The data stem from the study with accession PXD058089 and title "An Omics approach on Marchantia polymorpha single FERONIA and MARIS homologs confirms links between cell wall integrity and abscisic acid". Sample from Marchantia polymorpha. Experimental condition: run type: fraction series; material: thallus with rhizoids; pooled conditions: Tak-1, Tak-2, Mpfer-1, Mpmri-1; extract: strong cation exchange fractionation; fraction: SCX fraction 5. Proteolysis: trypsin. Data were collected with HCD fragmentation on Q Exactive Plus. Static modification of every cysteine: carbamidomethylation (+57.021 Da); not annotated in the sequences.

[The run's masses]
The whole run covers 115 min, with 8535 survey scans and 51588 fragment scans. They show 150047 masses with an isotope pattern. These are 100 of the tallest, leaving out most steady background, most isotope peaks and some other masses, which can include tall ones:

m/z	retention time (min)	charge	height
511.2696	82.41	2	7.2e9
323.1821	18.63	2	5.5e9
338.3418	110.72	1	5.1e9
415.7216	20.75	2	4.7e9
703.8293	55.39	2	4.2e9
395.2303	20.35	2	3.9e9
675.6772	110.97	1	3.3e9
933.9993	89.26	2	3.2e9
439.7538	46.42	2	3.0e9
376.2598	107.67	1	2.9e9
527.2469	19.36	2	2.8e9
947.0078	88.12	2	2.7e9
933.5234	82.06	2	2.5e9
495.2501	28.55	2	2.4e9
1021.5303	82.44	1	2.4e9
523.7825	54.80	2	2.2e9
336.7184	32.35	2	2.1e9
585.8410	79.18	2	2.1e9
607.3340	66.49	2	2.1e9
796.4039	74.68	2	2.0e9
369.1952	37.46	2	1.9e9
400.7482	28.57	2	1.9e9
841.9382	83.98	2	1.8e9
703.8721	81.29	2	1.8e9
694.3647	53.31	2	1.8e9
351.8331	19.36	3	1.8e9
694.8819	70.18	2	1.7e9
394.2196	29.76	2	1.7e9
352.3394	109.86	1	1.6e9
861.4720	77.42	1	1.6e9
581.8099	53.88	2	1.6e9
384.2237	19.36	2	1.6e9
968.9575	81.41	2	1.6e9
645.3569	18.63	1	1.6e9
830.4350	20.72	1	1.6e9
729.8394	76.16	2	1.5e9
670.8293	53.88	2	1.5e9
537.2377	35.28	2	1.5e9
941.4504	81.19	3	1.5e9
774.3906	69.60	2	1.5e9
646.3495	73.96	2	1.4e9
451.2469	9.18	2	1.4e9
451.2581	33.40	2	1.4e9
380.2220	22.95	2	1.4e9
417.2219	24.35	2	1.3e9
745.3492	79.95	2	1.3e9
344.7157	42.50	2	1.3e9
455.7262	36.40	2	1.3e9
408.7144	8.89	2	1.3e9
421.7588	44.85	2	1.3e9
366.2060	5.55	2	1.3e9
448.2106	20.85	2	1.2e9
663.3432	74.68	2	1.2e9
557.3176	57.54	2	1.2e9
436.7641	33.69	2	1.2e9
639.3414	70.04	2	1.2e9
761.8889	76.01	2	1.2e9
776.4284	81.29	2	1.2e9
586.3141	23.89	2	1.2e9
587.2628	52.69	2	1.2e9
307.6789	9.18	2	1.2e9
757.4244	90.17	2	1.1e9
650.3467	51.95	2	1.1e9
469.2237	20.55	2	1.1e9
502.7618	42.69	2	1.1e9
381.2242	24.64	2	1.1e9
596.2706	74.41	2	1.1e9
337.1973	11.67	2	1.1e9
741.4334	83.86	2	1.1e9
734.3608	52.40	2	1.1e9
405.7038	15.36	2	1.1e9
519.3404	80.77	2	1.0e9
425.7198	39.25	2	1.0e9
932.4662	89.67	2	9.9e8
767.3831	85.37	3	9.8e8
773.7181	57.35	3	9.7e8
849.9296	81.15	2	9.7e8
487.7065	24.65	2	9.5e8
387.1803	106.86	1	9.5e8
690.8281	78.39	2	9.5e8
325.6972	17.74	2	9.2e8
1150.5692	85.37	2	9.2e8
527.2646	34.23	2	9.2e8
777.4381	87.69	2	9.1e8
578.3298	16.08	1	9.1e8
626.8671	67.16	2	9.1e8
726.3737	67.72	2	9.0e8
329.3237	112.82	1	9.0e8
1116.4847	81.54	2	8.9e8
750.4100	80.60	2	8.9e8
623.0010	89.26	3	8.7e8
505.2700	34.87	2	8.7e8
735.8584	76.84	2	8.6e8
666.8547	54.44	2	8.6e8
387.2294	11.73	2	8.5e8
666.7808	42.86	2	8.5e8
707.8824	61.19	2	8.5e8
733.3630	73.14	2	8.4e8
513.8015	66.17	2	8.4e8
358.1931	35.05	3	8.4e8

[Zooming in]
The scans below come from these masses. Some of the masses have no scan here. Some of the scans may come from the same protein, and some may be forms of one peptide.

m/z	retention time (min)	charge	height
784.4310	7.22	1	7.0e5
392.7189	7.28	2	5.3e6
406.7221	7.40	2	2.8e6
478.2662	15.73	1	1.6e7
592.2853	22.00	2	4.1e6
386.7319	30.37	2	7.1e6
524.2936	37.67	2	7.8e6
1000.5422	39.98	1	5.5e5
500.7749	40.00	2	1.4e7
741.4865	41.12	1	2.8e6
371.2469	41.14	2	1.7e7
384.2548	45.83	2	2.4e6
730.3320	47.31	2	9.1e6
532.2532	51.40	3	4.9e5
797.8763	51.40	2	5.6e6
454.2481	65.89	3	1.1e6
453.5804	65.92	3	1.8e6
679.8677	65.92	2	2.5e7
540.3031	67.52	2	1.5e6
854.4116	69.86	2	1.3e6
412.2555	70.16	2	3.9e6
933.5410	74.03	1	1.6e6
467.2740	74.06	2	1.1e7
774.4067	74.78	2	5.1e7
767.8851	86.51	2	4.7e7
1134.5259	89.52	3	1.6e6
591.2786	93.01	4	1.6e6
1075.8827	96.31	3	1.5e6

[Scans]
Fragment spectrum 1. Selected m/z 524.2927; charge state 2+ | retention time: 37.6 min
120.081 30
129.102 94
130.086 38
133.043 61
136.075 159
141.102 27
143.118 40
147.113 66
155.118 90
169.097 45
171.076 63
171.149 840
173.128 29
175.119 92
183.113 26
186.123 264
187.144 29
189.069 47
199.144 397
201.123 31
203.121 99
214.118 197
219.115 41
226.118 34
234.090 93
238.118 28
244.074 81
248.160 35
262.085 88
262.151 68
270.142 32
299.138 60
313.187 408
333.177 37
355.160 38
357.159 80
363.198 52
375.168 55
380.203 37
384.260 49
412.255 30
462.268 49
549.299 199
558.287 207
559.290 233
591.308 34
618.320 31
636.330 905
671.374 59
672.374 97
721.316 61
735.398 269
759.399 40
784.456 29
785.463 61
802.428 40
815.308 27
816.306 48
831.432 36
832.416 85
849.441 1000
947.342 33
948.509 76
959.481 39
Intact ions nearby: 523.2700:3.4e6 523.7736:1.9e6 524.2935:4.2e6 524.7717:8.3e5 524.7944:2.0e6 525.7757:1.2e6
Rank 1: VVNVSSVTSR
Match confidence: secure
Source protein: Short-chain dehydrogenase (Mp_5g09350, A0AAF6BGK1)
Explained peaks:
120.081 30 [?]
129.102 94 [?]
130.086 38 [?]
133.043 61 [?]
136.075 159 [?]
141.102 27 [?]
143.118 40 [?]
147.113 66 [?]
155.118 90 [?]
169.097 45 [?]
171.076 63 [?]
171.149 840 [a2]
173.128 29 [internal-VT-CO]
175.119 92 [y1]
183.113 26 [internal-VT-H2O]
186.123 264 [internal-VN-CO]
187.144 29 [?]
189.069 47 [?]
199.144 397 [b2]
201.123 31 [internal-VT]
203.121 99 [?]
214.118 197 [internal-VN]
219.115 41 [?]
226.118 34 [?]
234.090 93 [?]
238.118 28 [?]
244.074 81 [?]
248.160 35 [?]
262.085 88 [?]
262.151 68 [y2]
270.142 32 [?]
299.138 60 [?]
313.187 408 [b3]
333.177 37 [?]
355.160 38 [?]
357.159 80 [?]
363.198 52 [y3]
375.168 55 [?]
380.203 37 [?]
384.260 49 [a4]
412.255 30 [b4]
462.268 49 [y4]
549.299 199 [y5]
558.287 207 [?]
559.290 233 [?]
591.308 34 [?]
618.320 31 [y6-H2O]
636.330 905 [y6]
671.374 59 [?]
672.374 97 [?]
721.316 61 [?]
735.398 269 [y7]
759.399 40 [?]
784.456 29 [?]
785.463 61 [?]
802.428 40 [?]
815.308 27 [?]
816.306 48 [?]
831.432 36 [y8-H2O]
832.416 85 [y8-NH3]
849.441 1000 [y8]
947.342 33 [?]
948.509 76 [y9]
959.481 39 [?]
Probable second peptide in the scan: CTILPQEGK, charge 2, m/z 523.27; its peaks: y1 147.113, b2 262.085, y3 333.177, b3 375.168, y5 558.287, y6 671.374, y7 784.456

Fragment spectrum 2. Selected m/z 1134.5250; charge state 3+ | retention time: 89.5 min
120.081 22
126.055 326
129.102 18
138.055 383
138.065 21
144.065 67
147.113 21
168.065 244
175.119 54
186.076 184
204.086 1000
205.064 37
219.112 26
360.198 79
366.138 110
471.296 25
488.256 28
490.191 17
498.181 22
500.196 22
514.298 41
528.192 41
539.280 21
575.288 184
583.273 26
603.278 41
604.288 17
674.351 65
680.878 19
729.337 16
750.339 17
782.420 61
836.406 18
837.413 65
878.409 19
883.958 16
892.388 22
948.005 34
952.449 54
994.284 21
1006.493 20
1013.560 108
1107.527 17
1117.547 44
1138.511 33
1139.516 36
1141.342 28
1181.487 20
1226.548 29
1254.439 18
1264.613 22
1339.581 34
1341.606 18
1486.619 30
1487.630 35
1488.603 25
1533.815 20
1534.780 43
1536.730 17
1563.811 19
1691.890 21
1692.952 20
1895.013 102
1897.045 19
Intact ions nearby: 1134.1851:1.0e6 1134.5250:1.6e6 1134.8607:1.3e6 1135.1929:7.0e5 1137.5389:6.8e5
Rank 1: unidentified

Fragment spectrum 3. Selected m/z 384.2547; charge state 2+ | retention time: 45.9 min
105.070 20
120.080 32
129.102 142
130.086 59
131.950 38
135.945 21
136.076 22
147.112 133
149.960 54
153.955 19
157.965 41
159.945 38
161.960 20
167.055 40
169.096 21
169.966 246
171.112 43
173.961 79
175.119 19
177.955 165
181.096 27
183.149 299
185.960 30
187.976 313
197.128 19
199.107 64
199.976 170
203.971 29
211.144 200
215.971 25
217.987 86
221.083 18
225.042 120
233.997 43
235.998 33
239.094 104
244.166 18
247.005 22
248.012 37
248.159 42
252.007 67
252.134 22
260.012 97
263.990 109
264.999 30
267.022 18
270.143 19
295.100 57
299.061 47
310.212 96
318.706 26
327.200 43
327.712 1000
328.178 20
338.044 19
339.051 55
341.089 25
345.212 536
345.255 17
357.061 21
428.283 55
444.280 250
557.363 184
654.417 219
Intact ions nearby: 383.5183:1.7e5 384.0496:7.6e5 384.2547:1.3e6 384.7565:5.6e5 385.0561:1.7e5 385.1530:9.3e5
Rank 1: LPIVPTK
Match confidence: secure
Source protein: Serine aminopeptidase S33 domain-containing protein (AXG93_673s1440, A0A176WIL4)
Explained peaks:
105.070 20 [?]
120.080 32 [?]
129.102 142 [y1-H2O]
130.086 59 [y1-NH3]
131.950 38 [?]
135.945 21 [?]
136.076 22 [?]
147.112 133 [y1]
149.960 54 [?]
153.955 19 [?]
157.965 41 [?]
159.945 38 [?]
161.960 20 [?]
167.055 40 [?]
169.096 21 [?]
169.966 246 [?]
171.112 43 [internal-PT-CO]
173.961 79 [?]
175.119 19 [?]
177.955 165 [?]
181.096 27 [internal-PT-H2O]
183.149 299 [a2]
185.960 30 [?]
187.976 313 [?]
197.128 19 [internal-VP]
199.107 64 [internal-PT]
199.976 170 [?]
203.971 29 [?]
211.144 200 [b2]
215.971 25 [?]
217.987 86 [?]
221.083 18 [?]
225.042 120 [?]
233.997 43 [?]
235.998 33 [?]
239.094 104 [?]
244.166 18 [?]
247.005 22 [?]
248.012 37 [?]
248.159 42 [y2]
252.007 67 [?]
252.134 22 [?]
260.012 97 [?]
263.990 109 [?]
264.999 30 [?]
267.022 18 [?]
270.143 19 [?]
295.100 57 [?]
299.061 47 [?]
310.212 96 [internal-PIV]
318.706 26 [y6-H2O^2]
327.200 43 [y3-H2O]
327.712 1000 [y6^2]
328.178 20 [?]
338.044 19 [?]
339.051 55 [?]
341.089 25 [?]
345.212 536 [y3]
345.255 17 [?]
357.061 21 [?]
428.283 55 [?]
444.280 250 [y4]
557.363 184 [y5]
654.417 219 [y6]

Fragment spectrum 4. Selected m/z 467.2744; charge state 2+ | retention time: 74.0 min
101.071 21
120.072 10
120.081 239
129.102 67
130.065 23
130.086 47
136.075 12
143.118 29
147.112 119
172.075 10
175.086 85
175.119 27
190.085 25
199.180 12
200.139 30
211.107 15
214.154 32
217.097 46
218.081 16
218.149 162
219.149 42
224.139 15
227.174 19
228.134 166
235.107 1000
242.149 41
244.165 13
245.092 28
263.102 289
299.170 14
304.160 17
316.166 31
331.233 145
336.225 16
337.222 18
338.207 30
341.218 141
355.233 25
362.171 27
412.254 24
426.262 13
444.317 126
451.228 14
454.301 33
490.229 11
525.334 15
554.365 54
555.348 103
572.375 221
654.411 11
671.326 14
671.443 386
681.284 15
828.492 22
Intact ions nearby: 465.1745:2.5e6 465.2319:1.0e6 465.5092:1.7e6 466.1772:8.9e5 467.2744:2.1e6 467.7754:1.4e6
Rank 1: DFVQIIAK
Match confidence: secure
Source protein: LsmAD domain-containing protein (Mp_7g15450, A0AAF6BZX9)
Explained peaks:
101.071 21 [Imm-Q]
120.072 10 [?]
120.081 239 [Imm-F]
129.102 67 [y1-H2O]
130.065 23 [?]
130.086 47 [y1-NH3]
136.075 12 [?]
143.118 29 [?]
147.112 119 [y1]
172.075 10 [?]
175.086 85 [?]
175.119 27 [?]
190.085 25 [?]
199.180 12 [internal-II-CO]
200.139 30 [y2-H2O]
211.107 15 [?]
214.154 32 [internal-QI-CO]
217.097 46 [?]
218.081 16 [?]
218.149 162 [y2]
219.149 42 [?]
224.139 15 [?]
227.174 19 [internal-II]
228.134 166 [internal-VQ]
235.107 1000 [a2]
242.149 41 [internal-QI]
244.165 13 [?]
245.092 28 [b2-H2O]
263.102 289 [b2]
299.170 14 [?]
304.160 17 [?]
316.166 31 [?]
331.233 145 [y3]
336.225 16 [y6^2]
337.222 18 [?]
338.207 30 [?]
341.218 141 [internal-VQI]
355.233 25 [internal-QII]
362.171 27 [b3]
412.254 24 [?]
426.262 13 [?]
444.317 126 [y4]
451.228 14 [?]
454.301 33 [internal-VQII]
490.229 11 [b4]
525.334 15 [?]
554.365 54 [?]
555.348 103 [y5-NH3]
572.375 221 [y5]
654.411 11 [y6-NH3]
671.326 14 [?]
671.443 386 [y6]
681.284 15 [?]
828.492 22 [?]

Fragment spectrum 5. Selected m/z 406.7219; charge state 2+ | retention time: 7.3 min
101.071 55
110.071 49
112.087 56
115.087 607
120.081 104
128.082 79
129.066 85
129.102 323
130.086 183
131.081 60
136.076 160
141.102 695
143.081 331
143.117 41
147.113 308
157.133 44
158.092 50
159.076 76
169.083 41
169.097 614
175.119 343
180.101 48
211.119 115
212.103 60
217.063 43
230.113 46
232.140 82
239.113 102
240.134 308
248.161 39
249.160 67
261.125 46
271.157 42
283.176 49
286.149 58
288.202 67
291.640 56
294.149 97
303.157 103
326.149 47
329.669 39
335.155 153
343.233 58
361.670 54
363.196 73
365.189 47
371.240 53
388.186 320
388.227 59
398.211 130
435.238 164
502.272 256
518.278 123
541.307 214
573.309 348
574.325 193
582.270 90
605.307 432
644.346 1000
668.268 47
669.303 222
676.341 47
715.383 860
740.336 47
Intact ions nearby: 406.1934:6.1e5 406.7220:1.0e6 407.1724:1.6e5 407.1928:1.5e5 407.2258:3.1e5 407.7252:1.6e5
Rank 1: PAAANGVGR
Match confidence: secure
Source protein: LsmAD domain-containing protein (Mp_7g15450, A0AAF6BZX9)
Explained peaks:
101.071 55 [?]
110.071 49 [?]
112.087 56 [Imm-R-NH3]
115.087 607 [internal-AA-CO]
120.081 104 [?]
128.082 79 [?]
129.066 85 [?]
129.102 323 [?]
130.086 183 [?]
131.081 60 [?]
136.076 160 [?]
141.102 695 [a2]
143.081 331 [internal-AA]
143.117 41 [?]
147.113 308 [?]
157.133 44 [?]
158.092 50 [y1-NH3]
159.076 76 [?]
169.083 41 [?]
169.097 614 [b2]
175.119 343 [y1]
180.101 48 [?]
211.119 115 [?]
212.103 60 [?]
217.063 43 [?]
230.113 46 [?]
232.140 82 [y2]
239.113 102 [?]
240.134 308 [b3]
248.161 39 [?]
249.160 67 [?]
261.125 46 [?]
271.157 42 [?]
283.176 49 [?]
286.149 58 [?]
288.202 67 [?]
291.640 56 [?]
294.149 97 [?]
303.157 103 [?]
326.149 47 [?]
329.669 39 [?]
335.155 153 [?]
343.233 58 [?]
361.670 54 [?]
363.196 73 [?]
365.189 47 [?]
371.240 53 [?]
388.186 320 [?]
388.227 59 [y4]
398.211 130 [p-NH3^2]
435.238 164 [?]
502.272 256 [y5]
518.278 123 [?]
541.307 214 [?]
573.309 348 [y6]
574.325 193 [?]
582.270 90 [?]
605.307 432 [?]
644.346 1000 [y7]
668.268 47 [?]
669.303 222 [?]
676.341 47 [?]
715.383 860 [y8]
740.336 47 [?]

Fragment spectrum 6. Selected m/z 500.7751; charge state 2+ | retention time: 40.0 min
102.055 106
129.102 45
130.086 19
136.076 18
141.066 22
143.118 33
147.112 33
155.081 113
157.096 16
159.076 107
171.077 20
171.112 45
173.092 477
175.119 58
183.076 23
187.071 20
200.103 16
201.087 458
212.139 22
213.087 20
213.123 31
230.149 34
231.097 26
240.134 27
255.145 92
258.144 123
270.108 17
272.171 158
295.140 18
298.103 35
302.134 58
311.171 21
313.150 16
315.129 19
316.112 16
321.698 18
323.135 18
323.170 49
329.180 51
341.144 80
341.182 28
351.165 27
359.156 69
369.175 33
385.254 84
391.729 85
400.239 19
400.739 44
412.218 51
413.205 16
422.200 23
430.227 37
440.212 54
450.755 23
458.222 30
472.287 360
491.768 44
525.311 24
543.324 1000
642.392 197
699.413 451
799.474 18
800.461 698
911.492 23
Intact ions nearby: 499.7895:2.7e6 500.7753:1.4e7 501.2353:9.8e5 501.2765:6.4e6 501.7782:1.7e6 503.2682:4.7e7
Rank 1: AETGVASLPR
Match confidence: secure
Source protein: LsmAD domain-containing protein (Mp_7g15450, A0AAF6BZX9)
Explained peaks:
102.055 106 [Imm-E]
129.102 45 [internal-GV-CO]
130.086 19 [?]
136.076 18 [?]
141.066 22 [internal-TG-H2O]
143.118 33 [internal-VA-CO]
147.112 33 [?]
155.081 113 [?]
157.096 16 [internal-GV]
159.076 107 [internal-TG]
171.077 20 [?]
171.112 45 [internal-VA]
173.092 477 [a2]
175.119 58 [y1]
183.076 23 [b2-H2O]
187.071 20 [?]
200.103 16 [?]
201.087 458 [b2]
212.139 22 [?]
213.087 20 [internal-ET-H2O]
213.123 31 [?]
230.149 34 [?]
231.097 26 [internal-ET]
240.134 27 [internal-TGV-H2O]
255.145 92 [y2-NH3]
258.144 123 [internal-TGV]
270.108 17 [?]
272.171 158 [y2]
295.140 18 [?]
298.103 35 [?]
302.134 58 [b3]
311.171 21 [?]
313.150 16 [?]
315.129 19 [?]
316.112 16 [?]
321.698 18 [y6^2]
323.135 18 [?]
323.170 49 [?]
329.180 51 [internal-TGVA]
341.144 80 [b4-H2O]
341.182 28 [?]
351.165 27 [?]
359.156 69 [b4]
369.175 33 [?]
385.254 84 [y3]
391.729 85 [y8-H2O^2]
400.239 19 [?]
400.739 44 [y8^2]
412.218 51 [?]
413.205 16 [?]
422.200 23 [?]
430.227 37 [a5]
440.212 54 [b5-H2O]
450.755 23 [?]
458.222 30 [b5]
472.287 360 [y4]
491.768 44 [p-H2O^2]
525.311 24 [y5-H2O]
543.324 1000 [y5]
642.392 197 [y6]
699.413 451 [y7]
799.474 18 [?]
800.461 698 [y8]
911.492 23 [y9-H2O]

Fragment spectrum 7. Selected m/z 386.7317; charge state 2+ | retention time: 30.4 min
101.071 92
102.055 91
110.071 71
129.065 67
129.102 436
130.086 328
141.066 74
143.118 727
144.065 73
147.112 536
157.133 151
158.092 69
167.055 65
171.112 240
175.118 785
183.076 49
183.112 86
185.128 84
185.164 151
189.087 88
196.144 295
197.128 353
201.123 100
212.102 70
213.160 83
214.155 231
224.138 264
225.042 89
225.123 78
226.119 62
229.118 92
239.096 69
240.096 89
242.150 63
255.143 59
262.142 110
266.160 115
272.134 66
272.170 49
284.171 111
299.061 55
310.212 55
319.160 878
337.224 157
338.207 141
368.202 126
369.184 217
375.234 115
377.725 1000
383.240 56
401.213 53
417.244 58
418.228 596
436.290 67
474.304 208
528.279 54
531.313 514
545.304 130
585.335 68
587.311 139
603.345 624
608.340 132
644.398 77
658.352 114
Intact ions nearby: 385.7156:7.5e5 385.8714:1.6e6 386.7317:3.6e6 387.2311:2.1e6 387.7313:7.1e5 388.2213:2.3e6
Rank 1: QLLVGDK
Match confidence: secure
Source protein: LsmAD domain-containing protein (Mp_7g15450, A0AAF6BZX9)
Explained peaks:
101.071 92 [a1]
102.055 91 [?]
110.071 71 [?]
129.065 67 [?]
129.102 436 [y1-H2O]
130.086 328 [y1-NH3]
141.066 74 [?]
143.118 727 [?]
144.065 73 [?]
147.112 536 [y1]
157.133 151 [?]
158.092 69 [?]
167.055 65 [?]
171.112 240 [?]
175.118 785 [?]
183.076 49 [?]
183.112 86 [?]
185.128 84 [?]
185.164 151 [internal-LV-CO]
189.087 88 [?]
196.144 295 [?]
197.128 353 [?]
201.123 100 [?]
212.102 70 [?]
213.160 83 [internal-LV]
214.155 231 [a2]
224.138 264 [b2-H2O]
225.042 89 [?]
225.123 78 [b2-NH3]
226.119 62 [?]
229.118 92 [?]
239.096 69 [?]
240.096 89 [?]
242.150 63 [b2]
255.143 59 [?]
262.142 110 [y2]
266.160 115 [y5^2]
272.134 66 [?]
272.170 49 [?]
284.171 111 [?]
299.061 55 [?]
310.212 55 [?]
319.160 878 [y3]
337.224 157 [b3-H2O]
338.207 141 [b3-NH3]
368.202 126 [?]
369.184 217 [?]
375.234 115 [?]
377.725 1000 [p-H2O^2]
383.240 56 [?]
401.213 53 [?]
417.244 58 [?]
418.228 596 [y4]
436.290 67 [b4-H2O]
474.304 208 [?]
528.279 54 [?]
531.313 514 [y5]
545.304 130 [?]
585.335 68 [?]
587.311 139 [?]
603.345 624 [?]
608.340 132 [b6-H2O]
644.398 77 [y6]
658.352 114 [?]

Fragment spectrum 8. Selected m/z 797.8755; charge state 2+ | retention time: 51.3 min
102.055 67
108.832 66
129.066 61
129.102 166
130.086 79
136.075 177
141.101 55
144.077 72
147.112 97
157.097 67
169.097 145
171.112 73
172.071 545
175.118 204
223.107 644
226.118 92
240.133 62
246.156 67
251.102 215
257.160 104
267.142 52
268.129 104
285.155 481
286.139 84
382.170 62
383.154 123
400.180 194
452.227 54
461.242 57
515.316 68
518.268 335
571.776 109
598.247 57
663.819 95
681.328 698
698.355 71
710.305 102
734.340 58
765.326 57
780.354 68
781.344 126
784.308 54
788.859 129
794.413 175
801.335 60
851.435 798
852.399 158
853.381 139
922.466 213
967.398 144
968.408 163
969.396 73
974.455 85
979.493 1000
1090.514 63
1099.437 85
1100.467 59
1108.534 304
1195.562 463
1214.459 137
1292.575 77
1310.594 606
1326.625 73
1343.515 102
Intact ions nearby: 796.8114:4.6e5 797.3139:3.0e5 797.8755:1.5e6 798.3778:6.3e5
Rank 1: NGLDSEGAGIYGSQAR
Match confidence: secure
Source protein: Protein LHCP TRANSLOCATION DEFECT (AXG93_2515s1400, A0A176W6W3)
Explained peaks:
102.055 67 [Imm-E]
108.832 66 [?]
129.066 61 [internal-GA]
129.102 166 [?]
130.086 79 [?]
136.075 177 [Imm-Y]
141.101 55 [?]
144.077 72 [a2]
147.112 97 [?]
157.097 67 [?]
169.097 145 [?]
171.112 73 [internal-GL]
172.071 545 [b2]
175.118 204 [y1]
223.107 644 [?]
226.118 92 [?]
240.133 62 [?]
246.156 67 [y2]
251.102 215 [?]
257.160 104 [a3]
267.142 52 [b3-H2O]
268.129 104 [b3-NH3]
285.155 481 [b3]
286.139 84 [internal-GLD]
382.170 62 [b4-H2O]
383.154 123 [b4-NH3]
400.180 194 [b4]
452.227 54 [?]
461.242 57 [y4]
515.316 68 [?]
518.268 335 [y5]
571.776 109 [?]
598.247 57 [b6-H2O]
663.819 95 [?]
681.328 698 [y6]
698.355 71 [?]
710.305 102 [?]
734.340 58 [?]
765.326 57 [?]
780.354 68 [?]
781.344 126 [?]
784.308 54 [b9-NH3]
788.859 129 [?]
794.413 175 [y7]
801.335 60 [b9]
851.435 798 [y8]
852.399 158 [?]
853.381 139 [?]
922.466 213 [y9]
967.398 144 [?]
968.408 163 [?]
969.396 73 [?]
974.455 85 [?]
979.493 1000 [y10]
1090.514 63 [y11-H2O]
1099.437 85 [?]
1100.467 59 [?]
1108.534 304 [y11]
1195.562 463 [y12]
1214.459 137 [?]
1292.575 77 [y13-H2O]
1310.594 606 [y13]
1326.625 73 [?]
1343.515 102 [?]

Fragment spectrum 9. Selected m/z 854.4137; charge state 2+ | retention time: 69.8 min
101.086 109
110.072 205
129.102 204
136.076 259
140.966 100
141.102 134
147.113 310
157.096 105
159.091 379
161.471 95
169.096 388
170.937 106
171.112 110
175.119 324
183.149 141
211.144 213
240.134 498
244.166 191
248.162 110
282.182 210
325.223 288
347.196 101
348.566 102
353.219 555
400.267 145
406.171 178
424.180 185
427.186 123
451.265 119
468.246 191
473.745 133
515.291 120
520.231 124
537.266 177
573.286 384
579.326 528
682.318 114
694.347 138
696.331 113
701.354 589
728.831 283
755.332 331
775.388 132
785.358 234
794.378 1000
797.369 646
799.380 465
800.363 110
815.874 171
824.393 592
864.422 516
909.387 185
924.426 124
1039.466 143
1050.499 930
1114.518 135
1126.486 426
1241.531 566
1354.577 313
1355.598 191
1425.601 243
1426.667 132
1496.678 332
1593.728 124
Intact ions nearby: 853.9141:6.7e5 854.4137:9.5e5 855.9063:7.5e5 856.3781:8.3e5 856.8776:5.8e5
Rank 1: unassigned

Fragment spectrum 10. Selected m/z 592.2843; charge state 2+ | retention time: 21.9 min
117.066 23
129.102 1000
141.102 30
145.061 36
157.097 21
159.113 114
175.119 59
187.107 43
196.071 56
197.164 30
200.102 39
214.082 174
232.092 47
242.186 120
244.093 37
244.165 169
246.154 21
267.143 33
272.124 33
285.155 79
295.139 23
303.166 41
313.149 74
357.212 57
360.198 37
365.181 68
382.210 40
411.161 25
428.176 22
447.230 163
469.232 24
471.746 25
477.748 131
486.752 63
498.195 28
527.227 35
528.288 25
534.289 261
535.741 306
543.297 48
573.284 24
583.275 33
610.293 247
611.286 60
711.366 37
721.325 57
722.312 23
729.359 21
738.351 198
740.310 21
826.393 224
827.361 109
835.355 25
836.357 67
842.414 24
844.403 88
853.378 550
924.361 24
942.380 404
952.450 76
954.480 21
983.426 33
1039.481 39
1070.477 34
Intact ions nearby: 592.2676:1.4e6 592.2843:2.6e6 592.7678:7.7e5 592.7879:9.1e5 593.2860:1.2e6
Rank 1: IKDSELSS[Phospho]PK
Match confidence: probable
Not ruled out: IKDSELS[Phospho]SPK - outside chance
Source protein: LsmAD domain-containing protein (Mp_7g15450, A0AAF6BZX9)
Explained peaks (top candidate):
117.066 23 [?]
129.102 1000 [y1-H2O]
141.102 30 [?]
145.061 36 [?]
157.097 21 [?]
159.113 114 [?]
175.119 59 [?]
187.107 43 [?]
196.071 56 [?]
197.164 30 [?]
200.102 39 [?]
214.082 174 [?]
232.092 47 [?]
242.186 120 [b2]
244.093 37 [?]
244.165 169 [y2]
246.154 21 [?]
267.143 33 [?]
272.124 33 [?]
285.155 79 [?]
295.139 23 [?]
303.166 41 [?]
313.149 74 [?]
357.212 57 [b3]
360.198 37 [?]
365.181 68 [?]
382.210 40 [?]
411.161 25 [y3]
428.176 22 [?]
447.230 163 [?]
469.232 24 [?]
471.746 25 [?]
477.748 131 [?]
486.752 63 [y9-H3PO4^2]
498.195 28 [y4]
527.227 35 [y9-NH3^2]
528.288 25 [?]
534.289 261 [?]
535.741 306 [y9^2]
543.297 48 [p-H3PO4^2]
573.284 24 [b5]
583.275 33 [p-H2O^2]
610.293 247 [?]
611.286 60 [?]
711.366 37 [?]
721.325 57 [?]
722.312 23 [y6-H2O]
729.359 21 [?]
738.351 198 [?]
740.310 21 [?]
826.393 224 [?]
827.361 109 [y7]
835.355 25 [?]
836.357 67 [?]
842.414 24 [?]
844.403 88 [y8-H3PO4]
853.378 550 [?]
924.361 24 [y8-H2O]
942.380 404 [y8]
952.450 76 [?]
954.480 21 [?]
983.426 33 [?]
1039.481 39 [?]
1070.477 34 [y9]

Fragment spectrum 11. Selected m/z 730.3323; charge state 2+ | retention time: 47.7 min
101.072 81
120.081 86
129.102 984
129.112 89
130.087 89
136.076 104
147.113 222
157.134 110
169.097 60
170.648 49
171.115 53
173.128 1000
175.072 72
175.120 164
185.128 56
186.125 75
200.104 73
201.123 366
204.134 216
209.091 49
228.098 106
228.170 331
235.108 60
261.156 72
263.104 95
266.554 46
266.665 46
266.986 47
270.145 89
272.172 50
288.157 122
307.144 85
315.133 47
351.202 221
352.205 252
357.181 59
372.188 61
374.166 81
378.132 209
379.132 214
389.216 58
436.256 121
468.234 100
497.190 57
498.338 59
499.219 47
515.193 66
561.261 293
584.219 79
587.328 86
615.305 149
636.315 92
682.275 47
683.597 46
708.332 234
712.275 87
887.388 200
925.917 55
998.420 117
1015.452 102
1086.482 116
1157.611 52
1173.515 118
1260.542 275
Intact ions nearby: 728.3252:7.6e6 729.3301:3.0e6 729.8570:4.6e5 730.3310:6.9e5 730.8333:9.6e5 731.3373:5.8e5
Rank 1: no peptide assigned

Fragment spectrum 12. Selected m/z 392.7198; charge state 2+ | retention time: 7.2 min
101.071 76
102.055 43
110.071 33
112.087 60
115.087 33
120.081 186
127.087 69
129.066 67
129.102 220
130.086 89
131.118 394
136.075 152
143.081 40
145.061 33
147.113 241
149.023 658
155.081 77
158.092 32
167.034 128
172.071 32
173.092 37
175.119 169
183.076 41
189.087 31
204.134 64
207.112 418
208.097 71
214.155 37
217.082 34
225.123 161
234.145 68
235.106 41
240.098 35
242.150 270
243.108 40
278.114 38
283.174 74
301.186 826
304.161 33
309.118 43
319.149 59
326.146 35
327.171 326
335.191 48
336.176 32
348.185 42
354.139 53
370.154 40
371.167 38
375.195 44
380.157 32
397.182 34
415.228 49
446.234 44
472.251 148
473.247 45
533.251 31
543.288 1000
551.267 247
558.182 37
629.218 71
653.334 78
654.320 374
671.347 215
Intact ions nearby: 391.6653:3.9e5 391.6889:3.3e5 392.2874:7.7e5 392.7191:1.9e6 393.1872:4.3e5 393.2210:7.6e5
Rank 1: IQAGNPGK
Match confidence: secure
Source protein: Prefoldin subunit 6 (Mp_3g06090, A0AAF6AXX0)
Explained peaks:
101.071 76 [Imm-Q]
102.055 43 [?]
110.071 33 [?]
112.087 60 [?]
115.087 33 [?]
120.081 186 [?]
127.087 69 [internal-PG-CO]
129.066 67 [internal-AG]
129.102 220 [y1-H2O]
130.086 89 [y1-NH3]
131.118 394 [?]
136.075 152 [?]
143.081 40 [?]
145.061 33 [?]
147.113 241 [y1]
149.023 658 [?]
155.081 77 [internal-PG]
158.092 32 [?]
167.034 128 [?]
172.071 32 [internal-GN]
173.092 37 [?]
175.119 169 [?]
183.076 41 [?]
189.087 31 [?]
204.134 64 [y2]
207.112 418 [?]
208.097 71 [?]
214.155 37 [a2]
217.082 34 [?]
225.123 161 [b2-NH3]
234.145 68 [?]
235.106 41 [?]
240.098 35 [?]
242.150 270 [b2]
243.108 40 [internal-AGN]
278.114 38 [?]
283.174 74 [y3-H2O]
301.186 826 [y3]
304.161 33 [?]
309.118 43 [?]
319.149 59 [?]
326.146 35 [internal-GNPG]
327.171 326 [?]
335.191 48 [?]
336.176 32 [y7^2]
348.185 42 [?]
354.139 53 [?]
370.154 40 [?]
371.167 38 [internal-QAGN]
375.195 44 [?]
380.157 32 [?]
397.182 34 [?]
415.228 49 [y4]
446.234 44 [?]
472.251 148 [y5]
473.247 45 [?]
533.251 31 [?]
543.288 1000 [y6]
551.267 247 [?]
558.182 37 [?]
629.218 71 [?]
653.334 78 [?]
654.320 374 [y7-NH3]
671.347 215 [y7]

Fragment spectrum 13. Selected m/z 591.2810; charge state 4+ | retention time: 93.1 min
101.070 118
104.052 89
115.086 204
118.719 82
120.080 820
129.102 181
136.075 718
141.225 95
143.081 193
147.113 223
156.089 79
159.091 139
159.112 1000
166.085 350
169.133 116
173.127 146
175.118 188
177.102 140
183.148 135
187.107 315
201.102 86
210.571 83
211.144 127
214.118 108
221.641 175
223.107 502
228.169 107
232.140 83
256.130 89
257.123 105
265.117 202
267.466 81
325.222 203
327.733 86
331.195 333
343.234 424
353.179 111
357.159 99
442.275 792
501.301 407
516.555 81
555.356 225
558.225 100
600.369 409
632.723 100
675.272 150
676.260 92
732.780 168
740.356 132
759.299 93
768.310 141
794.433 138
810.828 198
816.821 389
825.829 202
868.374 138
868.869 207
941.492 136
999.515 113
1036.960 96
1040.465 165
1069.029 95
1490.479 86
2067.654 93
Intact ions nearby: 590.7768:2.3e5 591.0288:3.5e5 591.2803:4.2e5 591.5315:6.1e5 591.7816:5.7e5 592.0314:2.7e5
Rank 1: no confident match

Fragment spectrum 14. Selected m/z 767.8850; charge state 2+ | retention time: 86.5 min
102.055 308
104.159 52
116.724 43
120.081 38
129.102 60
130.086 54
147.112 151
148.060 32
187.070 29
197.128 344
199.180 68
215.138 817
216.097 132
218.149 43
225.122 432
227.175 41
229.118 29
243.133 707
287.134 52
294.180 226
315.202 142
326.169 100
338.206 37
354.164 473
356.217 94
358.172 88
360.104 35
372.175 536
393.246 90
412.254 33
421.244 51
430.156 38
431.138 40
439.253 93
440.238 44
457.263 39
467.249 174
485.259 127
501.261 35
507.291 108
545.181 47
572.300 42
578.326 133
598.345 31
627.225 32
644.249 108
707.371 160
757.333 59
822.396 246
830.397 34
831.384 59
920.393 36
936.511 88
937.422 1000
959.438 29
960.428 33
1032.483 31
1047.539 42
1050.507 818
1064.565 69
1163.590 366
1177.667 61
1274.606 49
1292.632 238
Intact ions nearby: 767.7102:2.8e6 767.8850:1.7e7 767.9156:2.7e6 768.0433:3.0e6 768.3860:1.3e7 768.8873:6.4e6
Rank 1: ELELLDDEANVFK
Match confidence: secure
Source protein: Prefoldin subunit 6 (Mp_3g06090, A0AAF6AXX0)
Explained peaks:
102.055 308 [a1]
104.159 52 [?]
116.724 43 [?]
120.081 38 [Imm-F]
129.102 60 [y1-H2O]
130.086 54 [y1-NH3]
147.112 151 [y1]
148.060 32 [?]
187.070 29 [?]
197.128 344 [?]
199.180 68 [internal-LL-CO]
215.138 817 [a2]
216.097 132 [?]
218.149 43 [?]
225.122 432 [b2-H2O]
227.175 41 [internal-LL]
229.118 29 [internal-LD]
243.133 707 [b2]
287.134 52 [?]
294.180 226 [y2]
315.202 142 [?]
326.169 100 [?]
338.206 37 [internal-LEL-H2O]
354.164 473 [b3-H2O]
356.217 94 [internal-LEL]
358.172 88 [?]
360.104 35 [internal-DDE]
372.175 536 [b3]
393.246 90 [y3]
412.254 33 [?]
421.244 51 [?]
430.156 38 [internal-DEAN]
431.138 40 [internal-DDEA]
439.253 93 [?]
440.238 44 [?]
457.263 39 [a4]
467.249 174 [b4-H2O]
485.259 127 [b4]
501.261 35 [?]
507.291 108 [y4]
545.181 47 [?]
572.300 42 [?]
578.326 133 [y5]
598.345 31 [b5]
627.225 32 [?]
644.249 108 [?]
707.371 160 [y6]
757.333 59 [?]
822.396 246 [y7]
830.397 34 [?]
831.384 59 [?]
920.393 36 [y8-NH3]
936.511 88 [?]
937.422 1000 [y8]
959.438 29 [?]
960.428 33 [?]
1032.483 31 [?]
1047.539 42 [?]
1050.507 818 [y9]
1064.565 69 [?]
1163.590 366 [y10]
1177.667 61 [?]
1274.606 49 [?]
1292.632 238 [y11]
Probable second peptide in the scan: NTAALQGNITFSVAK, charge 2, m/z 767.92; its peaks: b2 216.097, y2 218.149, b3 287.134, b4 358.172, y9 936.511, y10 1064.565

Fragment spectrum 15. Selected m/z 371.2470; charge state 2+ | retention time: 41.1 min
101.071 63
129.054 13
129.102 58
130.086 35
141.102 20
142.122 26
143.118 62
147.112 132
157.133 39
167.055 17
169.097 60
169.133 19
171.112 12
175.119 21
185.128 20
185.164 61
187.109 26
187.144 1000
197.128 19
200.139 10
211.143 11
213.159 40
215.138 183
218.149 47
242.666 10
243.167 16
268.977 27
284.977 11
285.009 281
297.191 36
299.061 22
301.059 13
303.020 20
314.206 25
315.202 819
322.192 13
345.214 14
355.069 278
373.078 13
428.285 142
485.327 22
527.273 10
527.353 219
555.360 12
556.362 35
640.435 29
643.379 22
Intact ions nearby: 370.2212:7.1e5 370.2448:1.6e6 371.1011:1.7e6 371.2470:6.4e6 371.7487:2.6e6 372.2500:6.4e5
Rank 1: TLVIPAK
Match confidence: secure
Source protein: LsmAD domain-containing protein (Mp_7g15450, A0AAF6BZX9)
Explained peaks:
101.071 63 [?]
129.054 13 [?]
129.102 58 [y1-H2O]
130.086 35 [y1-NH3]
141.102 20 [internal-PA-CO]
142.122 26 [?]
143.118 62 [?]
147.112 132 [y1]
157.133 39 [?]
167.055 17 [?]
169.097 60 [internal-PA]
169.133 19 [?]
171.112 12 [?]
175.119 21 [?]
185.128 20 [?]
185.164 61 [internal-LV-CO]
187.109 26 [?]
187.144 1000 [a2]
197.128 19 [b2-H2O]
200.139 10 [y2-H2O]
211.143 11 [internal-IP]
213.159 40 [internal-LV]
215.138 183 [b2]
218.149 47 [y2]
242.666 10 [?]
243.167 16 [?]
268.977 27 [?]
284.977 11 [?]
285.009 281 [?]
297.191 36 [y3-H2O]
299.061 22 [?]
301.059 13 [?]
303.020 20 [?]
314.206 25 [b3]
315.202 819 [y3]
322.192 13 [?]
345.214 14 [?]
355.069 278 [?]
373.078 13 [?]
428.285 142 [y4]
485.327 22 [?]
527.273 10 [?]
527.353 219 [y5]
555.360 12 [?]
556.362 35 [?]
640.435 29 [y6]
643.379 22 [?]

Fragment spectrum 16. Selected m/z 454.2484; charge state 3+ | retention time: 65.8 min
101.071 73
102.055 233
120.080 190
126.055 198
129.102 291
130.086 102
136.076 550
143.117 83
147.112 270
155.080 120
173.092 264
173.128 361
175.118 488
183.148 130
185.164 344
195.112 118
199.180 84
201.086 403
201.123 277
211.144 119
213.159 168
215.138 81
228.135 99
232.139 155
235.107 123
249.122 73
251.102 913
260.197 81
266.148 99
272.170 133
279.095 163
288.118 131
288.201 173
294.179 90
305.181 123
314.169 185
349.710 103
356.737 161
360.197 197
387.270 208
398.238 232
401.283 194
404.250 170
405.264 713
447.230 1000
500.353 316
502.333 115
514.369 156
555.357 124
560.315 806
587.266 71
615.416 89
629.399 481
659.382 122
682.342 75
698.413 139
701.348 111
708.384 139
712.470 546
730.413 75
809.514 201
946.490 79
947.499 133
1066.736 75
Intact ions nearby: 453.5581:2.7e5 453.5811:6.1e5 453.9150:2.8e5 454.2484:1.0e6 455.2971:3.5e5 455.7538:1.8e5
Rank 1: AEIVTDAVLSQGR via the M+2 peak
Match confidence: secure
Source protein: LsmAD domain-containing protein (Mp_7g15450, A0AAF6BZX9)
Explained peaks:
101.071 73 [Imm-Q]
102.055 233 [Imm-E]
120.080 190 [?]
126.055 198 [?]
129.102 291 [?]
130.086 102 [?]
136.076 550 [?]
143.117 83 [?]
147.112 270 [?]
155.080 120 [?]
173.092 264 [a2]
173.128 361 [?]
175.118 488 [y1]
183.148 130 [?]
185.164 344 [?]
195.112 118 [?]
199.180 84 [?]
201.086 403 [b2]
201.123 277 [?]
211.144 119 [?]
213.159 168 [?]
215.138 81 [?]
228.135 99 [?]
232.139 155 [y2]
235.107 123 [?]
249.122 73 [?]
251.102 913 [?]
260.197 81 [?]
266.148 99 [?]
272.170 133 [?]
279.095 163 [?]
288.118 131 [internal-TDA]
288.201 173 [?]
294.179 90 [?]
305.181 123 [?]
314.169 185 [b3]
349.710 103 [?]
356.737 161 [?]
360.197 197 [y3]
387.270 208 [?]
398.238 232 [?]
401.283 194 [?]
404.250 170 [?]
405.264 713 [?]
447.230 1000 [y4]
500.353 316 [?]
502.333 115 [?]
514.369 156 [?]
555.357 124 [?]
560.315 806 [y5]
587.266 71 [?]
615.416 89 [?]
629.399 481 [?]
659.382 122 [y6]
682.342 75 [b7-H2O]
698.413 139 [?]
701.348 111 [?]
708.384 139 [?]
712.470 546 [?]
730.413 75 [y7]
809.514 201 [?]
946.490 79 [y9]
947.499 133 [y9 13C]
1066.736 75 [?]

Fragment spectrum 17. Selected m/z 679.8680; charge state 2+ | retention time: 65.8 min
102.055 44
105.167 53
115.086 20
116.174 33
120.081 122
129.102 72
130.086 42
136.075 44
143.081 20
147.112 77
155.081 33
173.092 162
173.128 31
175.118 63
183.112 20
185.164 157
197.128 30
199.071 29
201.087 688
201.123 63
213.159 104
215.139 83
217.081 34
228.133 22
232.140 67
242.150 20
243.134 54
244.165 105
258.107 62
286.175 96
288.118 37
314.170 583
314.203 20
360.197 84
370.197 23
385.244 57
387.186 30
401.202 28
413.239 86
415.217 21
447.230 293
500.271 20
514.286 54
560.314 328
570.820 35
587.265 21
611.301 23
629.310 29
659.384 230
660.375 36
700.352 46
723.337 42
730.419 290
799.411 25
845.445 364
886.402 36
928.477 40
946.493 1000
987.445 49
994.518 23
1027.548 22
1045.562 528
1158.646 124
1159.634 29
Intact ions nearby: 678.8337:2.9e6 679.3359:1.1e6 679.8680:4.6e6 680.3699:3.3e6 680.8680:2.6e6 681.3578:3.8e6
Rank 1: AEIVTDAVLSQGR
Match confidence: secure
Source protein: LsmAD domain-containing protein (Mp_7g15450, A0AAF6BZX9)
Explained peaks:
102.055 44 [Imm-E]
105.167 53 [?]
115.086 20 [?]
116.174 33 [?]
120.081 122 [?]
129.102 72 [?]
130.086 42 [?]
136.075 44 [?]
143.081 20 [?]
147.112 77 [?]
155.081 33 [?]
173.092 162 [a2]
173.128 31 [internal-VT-CO]
175.118 63 [y1]
183.112 20 [internal-VT-H2O]
185.164 157 [internal-IV-CO]
197.128 30 [?]
199.071 29 [internal-TD-H2O]
201.087 688 [b2]
201.123 63 [internal-VT]
213.159 104 [internal-IV]
215.139 83 [internal-EI-CO]
217.081 34 [internal-TD]
228.133 22 [?]
232.140 67 [y2]
242.150 20 [?]
243.134 54 [internal-EI]
244.165 105 [?]
258.107 62 [?]
286.175 96 [a3]
288.118 37 [internal-TDA]
314.170 583 [b3]
314.203 20 [?]
360.197 84 [y3]
370.197 23 [?]
385.244 57 [a4]
387.186 30 [internal-VTDA]
401.202 28 [?]
413.239 86 [b4]
415.217 21 [?]
447.230 293 [y4]
500.271 20 [?]
514.286 54 [b5]
560.314 328 [y5]
570.820 35 [y11-H2O^2]
587.265 21 [?]
611.301 23 [b6-H2O]
629.310 29 [b6]
659.384 230 [y6]
660.375 36 [?]
700.352 46 [b7]
723.337 42 [?]
730.419 290 [y7]
799.411 25 [b8]
845.445 364 [y8]
886.402 36 [?]
928.477 40 [y9-H2O]
946.493 1000 [y9]
987.445 49 [?]
994.518 23 [?]
1027.548 22 [y10-H2O]
1045.562 528 [y10]
1158.646 124 [y11]
1159.634 29 [?]

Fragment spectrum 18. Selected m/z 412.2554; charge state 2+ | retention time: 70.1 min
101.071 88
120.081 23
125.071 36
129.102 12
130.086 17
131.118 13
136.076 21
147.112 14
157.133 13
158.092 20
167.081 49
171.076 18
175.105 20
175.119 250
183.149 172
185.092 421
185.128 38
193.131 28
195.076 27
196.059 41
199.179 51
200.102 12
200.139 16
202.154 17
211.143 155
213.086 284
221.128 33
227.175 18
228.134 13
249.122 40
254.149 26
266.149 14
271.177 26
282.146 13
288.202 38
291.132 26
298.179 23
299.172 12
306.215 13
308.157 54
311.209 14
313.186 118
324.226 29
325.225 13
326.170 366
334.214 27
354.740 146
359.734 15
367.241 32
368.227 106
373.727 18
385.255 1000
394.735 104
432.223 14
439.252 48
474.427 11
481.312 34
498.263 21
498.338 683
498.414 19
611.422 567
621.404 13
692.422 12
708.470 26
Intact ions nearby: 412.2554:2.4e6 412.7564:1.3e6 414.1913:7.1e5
Rank 1: DPLLPLR
Match confidence: secure
Source protein: LsmAD domain-containing protein (Mp_7g15450, A0AAF6BZX9)
Explained peaks:
101.071 88 [?]
120.081 23 [?]
125.071 36 [?]
129.102 12 [?]
130.086 17 [?]
131.118 13 [?]
136.076 21 [?]
147.112 14 [?]
157.133 13 [?]
158.092 20 [y1-NH3]
167.081 49 [?]
171.076 18 [?]
175.105 20 [?]
175.119 250 [y1]
183.149 172 [internal-PL-CO]
185.092 421 [a2]
185.128 38 [?]
193.131 28 [?]
195.076 27 [b2-H2O]
196.059 41 [?]
199.179 51 [internal-LL-CO]
200.102 12 [?]
200.139 16 [?]
202.154 17 [?]
211.143 155 [internal-PL]
213.086 284 [b2]
221.128 33 [?]
227.175 18 [internal-LL]
228.134 13 [?]
249.122 40 [?]
254.149 26 [?]
266.149 14 [?]
271.177 26 [y2-NH3]
282.146 13 [?]
288.202 38 [y2]
291.132 26 [?]
298.179 23 [a3]
299.172 12 [?]
306.215 13 [y5^2]
308.157 54 [b3-H2O]
311.209 14 [?]
313.186 118 [?]
324.226 29 [internal-PLL]
325.225 13 [?]
326.170 366 [b3]
334.214 27 [?]
354.740 146 [y6^2]
359.734 15 [?]
367.241 32 [?]
368.227 106 [y3-NH3]
373.727 18 [?]
385.255 1000 [y3]
394.735 104 [?]
432.223 14 [?]
439.252 48 [b4]
474.427 11 [?]
481.312 34 [y4-NH3]
498.263 21 [?]
498.338 683 [y4]
498.414 19 [?]
611.422 567 [y5]
621.404 13 [?]
692.422 12 [?]
708.470 26 [y6]

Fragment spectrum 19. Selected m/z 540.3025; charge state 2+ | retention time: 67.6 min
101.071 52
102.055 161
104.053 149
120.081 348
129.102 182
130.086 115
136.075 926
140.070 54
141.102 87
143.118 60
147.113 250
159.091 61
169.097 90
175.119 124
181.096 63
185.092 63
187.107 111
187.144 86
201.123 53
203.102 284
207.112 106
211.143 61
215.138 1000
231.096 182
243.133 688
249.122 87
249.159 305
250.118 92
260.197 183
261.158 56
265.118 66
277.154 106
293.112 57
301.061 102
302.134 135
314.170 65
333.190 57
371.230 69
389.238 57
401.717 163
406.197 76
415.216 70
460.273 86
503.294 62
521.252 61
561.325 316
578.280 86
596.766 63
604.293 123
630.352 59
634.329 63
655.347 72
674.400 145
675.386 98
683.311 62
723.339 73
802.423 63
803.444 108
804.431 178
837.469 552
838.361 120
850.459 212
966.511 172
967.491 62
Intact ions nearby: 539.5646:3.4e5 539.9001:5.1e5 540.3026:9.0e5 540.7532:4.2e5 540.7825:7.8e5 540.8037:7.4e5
Rank 1: IEYITAELK
Match confidence: secure
Source protein: Prefoldin subunit 6 (Mp_3g06090, A0AAF6AXX0)
Explained peaks:
101.071 52 [?]
102.055 161 [Imm-E]
104.053 149 [?]
120.081 348 [?]
129.102 182 [y1-H2O]
130.086 115 [y1-NH3]
136.075 926 [Imm-Y]
140.070 54 [?]
141.102 87 [?]
143.118 60 [?]
147.113 250 [y1]
159.091 61 [?]
169.097 90 [?]
175.119 124 [?]
181.096 63 [?]
185.092 63 [?]
187.107 111 [?]
187.144 86 [?]
201.123 53 [?]
203.102 284 [?]
207.112 106 [?]
211.143 61 [?]
215.138 1000 [a2]
231.096 182 [?]
243.133 688 [b2]
249.122 87 [?]
249.159 305 [internal-YI-CO]
250.118 92 [?]
260.197 183 [y2]
261.158 56 [?]
265.118 66 [internal-EY-CO]
277.154 106 [internal-YI]
293.112 57 [internal-EY]
301.061 102 [?]
302.134 135 [internal-TAE]
314.170 65 [internal-AEL]
333.190 57 [?]
371.230 69 [y3-H2O]
389.238 57 [y3]
401.717 163 [?]
406.197 76 [b3]
415.216 70 [internal-ITAE]
460.273 86 [y4]
503.294 62 [?]
521.252 61 [?]
561.325 316 [y5]
578.280 86 [?]
596.766 63 [?]
604.293 123 [?]
630.352 59 [?]
634.329 63 [?]
655.347 72 [?]
674.400 145 [y6]
675.386 98 [?]
683.311 62 [?]
723.339 73 [?]
802.423 63 [?]
803.444 108 [?]
804.431 178 [?]
837.469 552 [y7]
838.361 120 [?]
850.459 212 [?]
966.511 172 [y8]
967.491 62 [?]

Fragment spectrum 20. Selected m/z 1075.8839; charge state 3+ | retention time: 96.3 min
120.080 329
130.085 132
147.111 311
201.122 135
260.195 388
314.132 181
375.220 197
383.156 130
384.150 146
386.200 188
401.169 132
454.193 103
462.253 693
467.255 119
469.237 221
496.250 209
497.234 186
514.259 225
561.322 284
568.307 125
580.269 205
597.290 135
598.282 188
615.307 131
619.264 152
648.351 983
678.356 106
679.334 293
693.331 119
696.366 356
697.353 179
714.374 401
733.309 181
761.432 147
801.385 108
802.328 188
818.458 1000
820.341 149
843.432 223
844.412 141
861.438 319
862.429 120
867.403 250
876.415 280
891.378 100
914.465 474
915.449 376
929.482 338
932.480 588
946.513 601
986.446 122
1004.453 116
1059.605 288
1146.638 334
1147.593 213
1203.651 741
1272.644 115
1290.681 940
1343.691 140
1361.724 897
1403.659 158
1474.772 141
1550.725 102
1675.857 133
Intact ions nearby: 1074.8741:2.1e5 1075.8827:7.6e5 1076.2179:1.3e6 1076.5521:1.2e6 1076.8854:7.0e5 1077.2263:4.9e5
Rank 1: QTGGGITVFAPTDSAFNSLASGSIQGLSVSDLK
Match confidence: secure
Source protein: FAS1 domain-containing protein (AXG93_115s1700, A0A176W660)
Explained peaks:
120.080 329 [Imm-F]
130.085 132 [y1-NH3]
147.111 311 [y1]
201.122 135 [internal-TV]
260.195 388 [y2]
314.132 181 [internal-PTD]
375.220 197 [y3]
383.156 130 [?]
384.150 146 [b5-NH3]
386.200 188 [internal-NSLA]
401.169 132 [b5]
454.193 103 [?]
462.253 693 [y4]
467.255 119 [?]
469.237 221 [?]
496.250 209 [b6-H2O]
497.234 186 [b6-NH3]
514.259 225 [b6]
561.322 284 [y5]
568.307 125 [?]
580.269 205 [?]
597.290 135 [b7-H2O]
598.282 188 [b7-NH3]
615.307 131 [b7]
619.264 152 [internal-PTDSAF]
648.351 983 [y6]
678.356 106 [?]
679.334 293 [?]
693.331 119 [?]
696.366 356 [b8-H2O]
697.353 179 [b8-NH3]
714.374 401 [b8]
733.309 181 [?]
761.432 147 [y7]
801.385 108 [?]
802.328 188 [?]
818.458 1000 [y8]
820.341 149 [?]
843.432 223 [b9-H2O]
844.412 141 [b9-NH3]
861.438 319 [b9]
862.429 120 [?]
867.403 250 [?]
876.415 280 [?]
891.378 100 [?]
914.465 474 [b10-H2O]
915.449 376 [b10-NH3]
929.482 338 [y9-NH3]
932.480 588 [b10]
946.513 601 [y9]
986.446 122 [?]
1004.453 116 [?]
1059.605 288 [y10]
1146.638 334 [y11]
1147.593 213 [?]
1203.651 741 [y12]
1272.644 115 [?]
1290.681 940 [y13]
1343.691 140 [y14-H2O]
1361.724 897 [y14]
1403.659 158 [b15]
1474.772 141 [?]
1550.725 102 [b16]
1675.857 133 [y17]

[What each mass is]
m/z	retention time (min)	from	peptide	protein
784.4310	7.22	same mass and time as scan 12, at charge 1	IQAGNPGK	Prefoldin subunit 6 (A0AAF6AXX0)
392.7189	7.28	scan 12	IQAGNPGK	Prefoldin subunit 6 (A0AAF6AXX0)
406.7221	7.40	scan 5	PAAANGVGR	LsmAD domain-containing protein (A0AAF6BZX9)
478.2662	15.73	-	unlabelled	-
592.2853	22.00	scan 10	IKDSELSS[Phospho]PK (site uncertain)	LsmAD domain-containing protein (A0AAF6BZX9)
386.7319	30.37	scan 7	QLLVGDK	LsmAD domain-containing protein (A0AAF6BZX9)
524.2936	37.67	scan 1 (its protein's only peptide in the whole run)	VVNVSSVTSR	Short-chain dehydrogenase (A0AAF6BGK1) (rests on one peptide)
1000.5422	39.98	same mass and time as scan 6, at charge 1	AETGVASLPR	LsmAD domain-containing protein (A0AAF6BZX9)
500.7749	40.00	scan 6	AETGVASLPR	LsmAD domain-containing protein (A0AAF6BZX9)
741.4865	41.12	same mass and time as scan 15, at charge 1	TLVIPAK	LsmAD domain-containing protein (A0AAF6BZX9)
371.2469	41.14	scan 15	TLVIPAK	LsmAD domain-containing protein (A0AAF6BZX9)
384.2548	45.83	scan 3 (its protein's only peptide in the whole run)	LPIVPTK	Serine aminopeptidase S33 domain-containing protein (A0A176WIL4) (rests on one peptide)
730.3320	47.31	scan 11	unlabelled	-
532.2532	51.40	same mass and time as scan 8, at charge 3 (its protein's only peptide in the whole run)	NGLDSEGAGIYGSQAR	Protein LHCP TRANSLOCATION DEFECT (A0A176W6W3) (rests on one peptide)
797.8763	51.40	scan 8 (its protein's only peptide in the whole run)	NGLDSEGAGIYGSQAR	Protein LHCP TRANSLOCATION DEFECT (A0A176W6W3) (rests on one peptide)
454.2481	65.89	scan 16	AEIVTDAVLSQGR via the M+2 peak	LsmAD domain-containing protein (A0AAF6BZX9)
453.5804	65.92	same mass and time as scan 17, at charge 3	AEIVTDAVLSQGR	LsmAD domain-containing protein (A0AAF6BZX9)
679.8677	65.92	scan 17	AEIVTDAVLSQGR	LsmAD domain-containing protein (A0AAF6BZX9)
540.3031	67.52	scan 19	IEYITAELK	Prefoldin subunit 6 (A0AAF6AXX0)
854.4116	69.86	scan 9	unlabelled	-
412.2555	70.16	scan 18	DPLLPLR	LsmAD domain-containing protein (A0AAF6BZX9)
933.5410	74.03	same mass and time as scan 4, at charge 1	DFVQIIAK	LsmAD domain-containing protein (A0AAF6BZX9)
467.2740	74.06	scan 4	DFVQIIAK	LsmAD domain-containing protein (A0AAF6BZX9)
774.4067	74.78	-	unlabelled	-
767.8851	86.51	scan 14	ELELLDDEANVFK	Prefoldin subunit 6 (A0AAF6AXX0)
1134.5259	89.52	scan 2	unlabelled	-
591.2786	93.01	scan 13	unlabelled	-
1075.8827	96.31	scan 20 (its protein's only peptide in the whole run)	QTGGGITVFAPTDSAFNSLASGSIQGLSVSDLK	FAS1 domain-containing protein (A0A176W660) (rests on one peptide)

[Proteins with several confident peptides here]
- Scans 4, 5, 6, 7, 10, 15, 16, 17 and 18: 8 peptides of LsmAD domain-containing protein (Mp_7g15450, A0AAF6BZX9). These scans cover residues 10-18, 88-97, 178-192, 211-223, 411-417, 447-453 and 550-559 of its 1011 residues.
- Scans 12, 14 and 19: 3 peptides of Prefoldin subunit 6 (Mp_3g06090, A0AAF6AXX0). These scans cover residues 49-61, 83-91 and 118-125 of its 128 residues.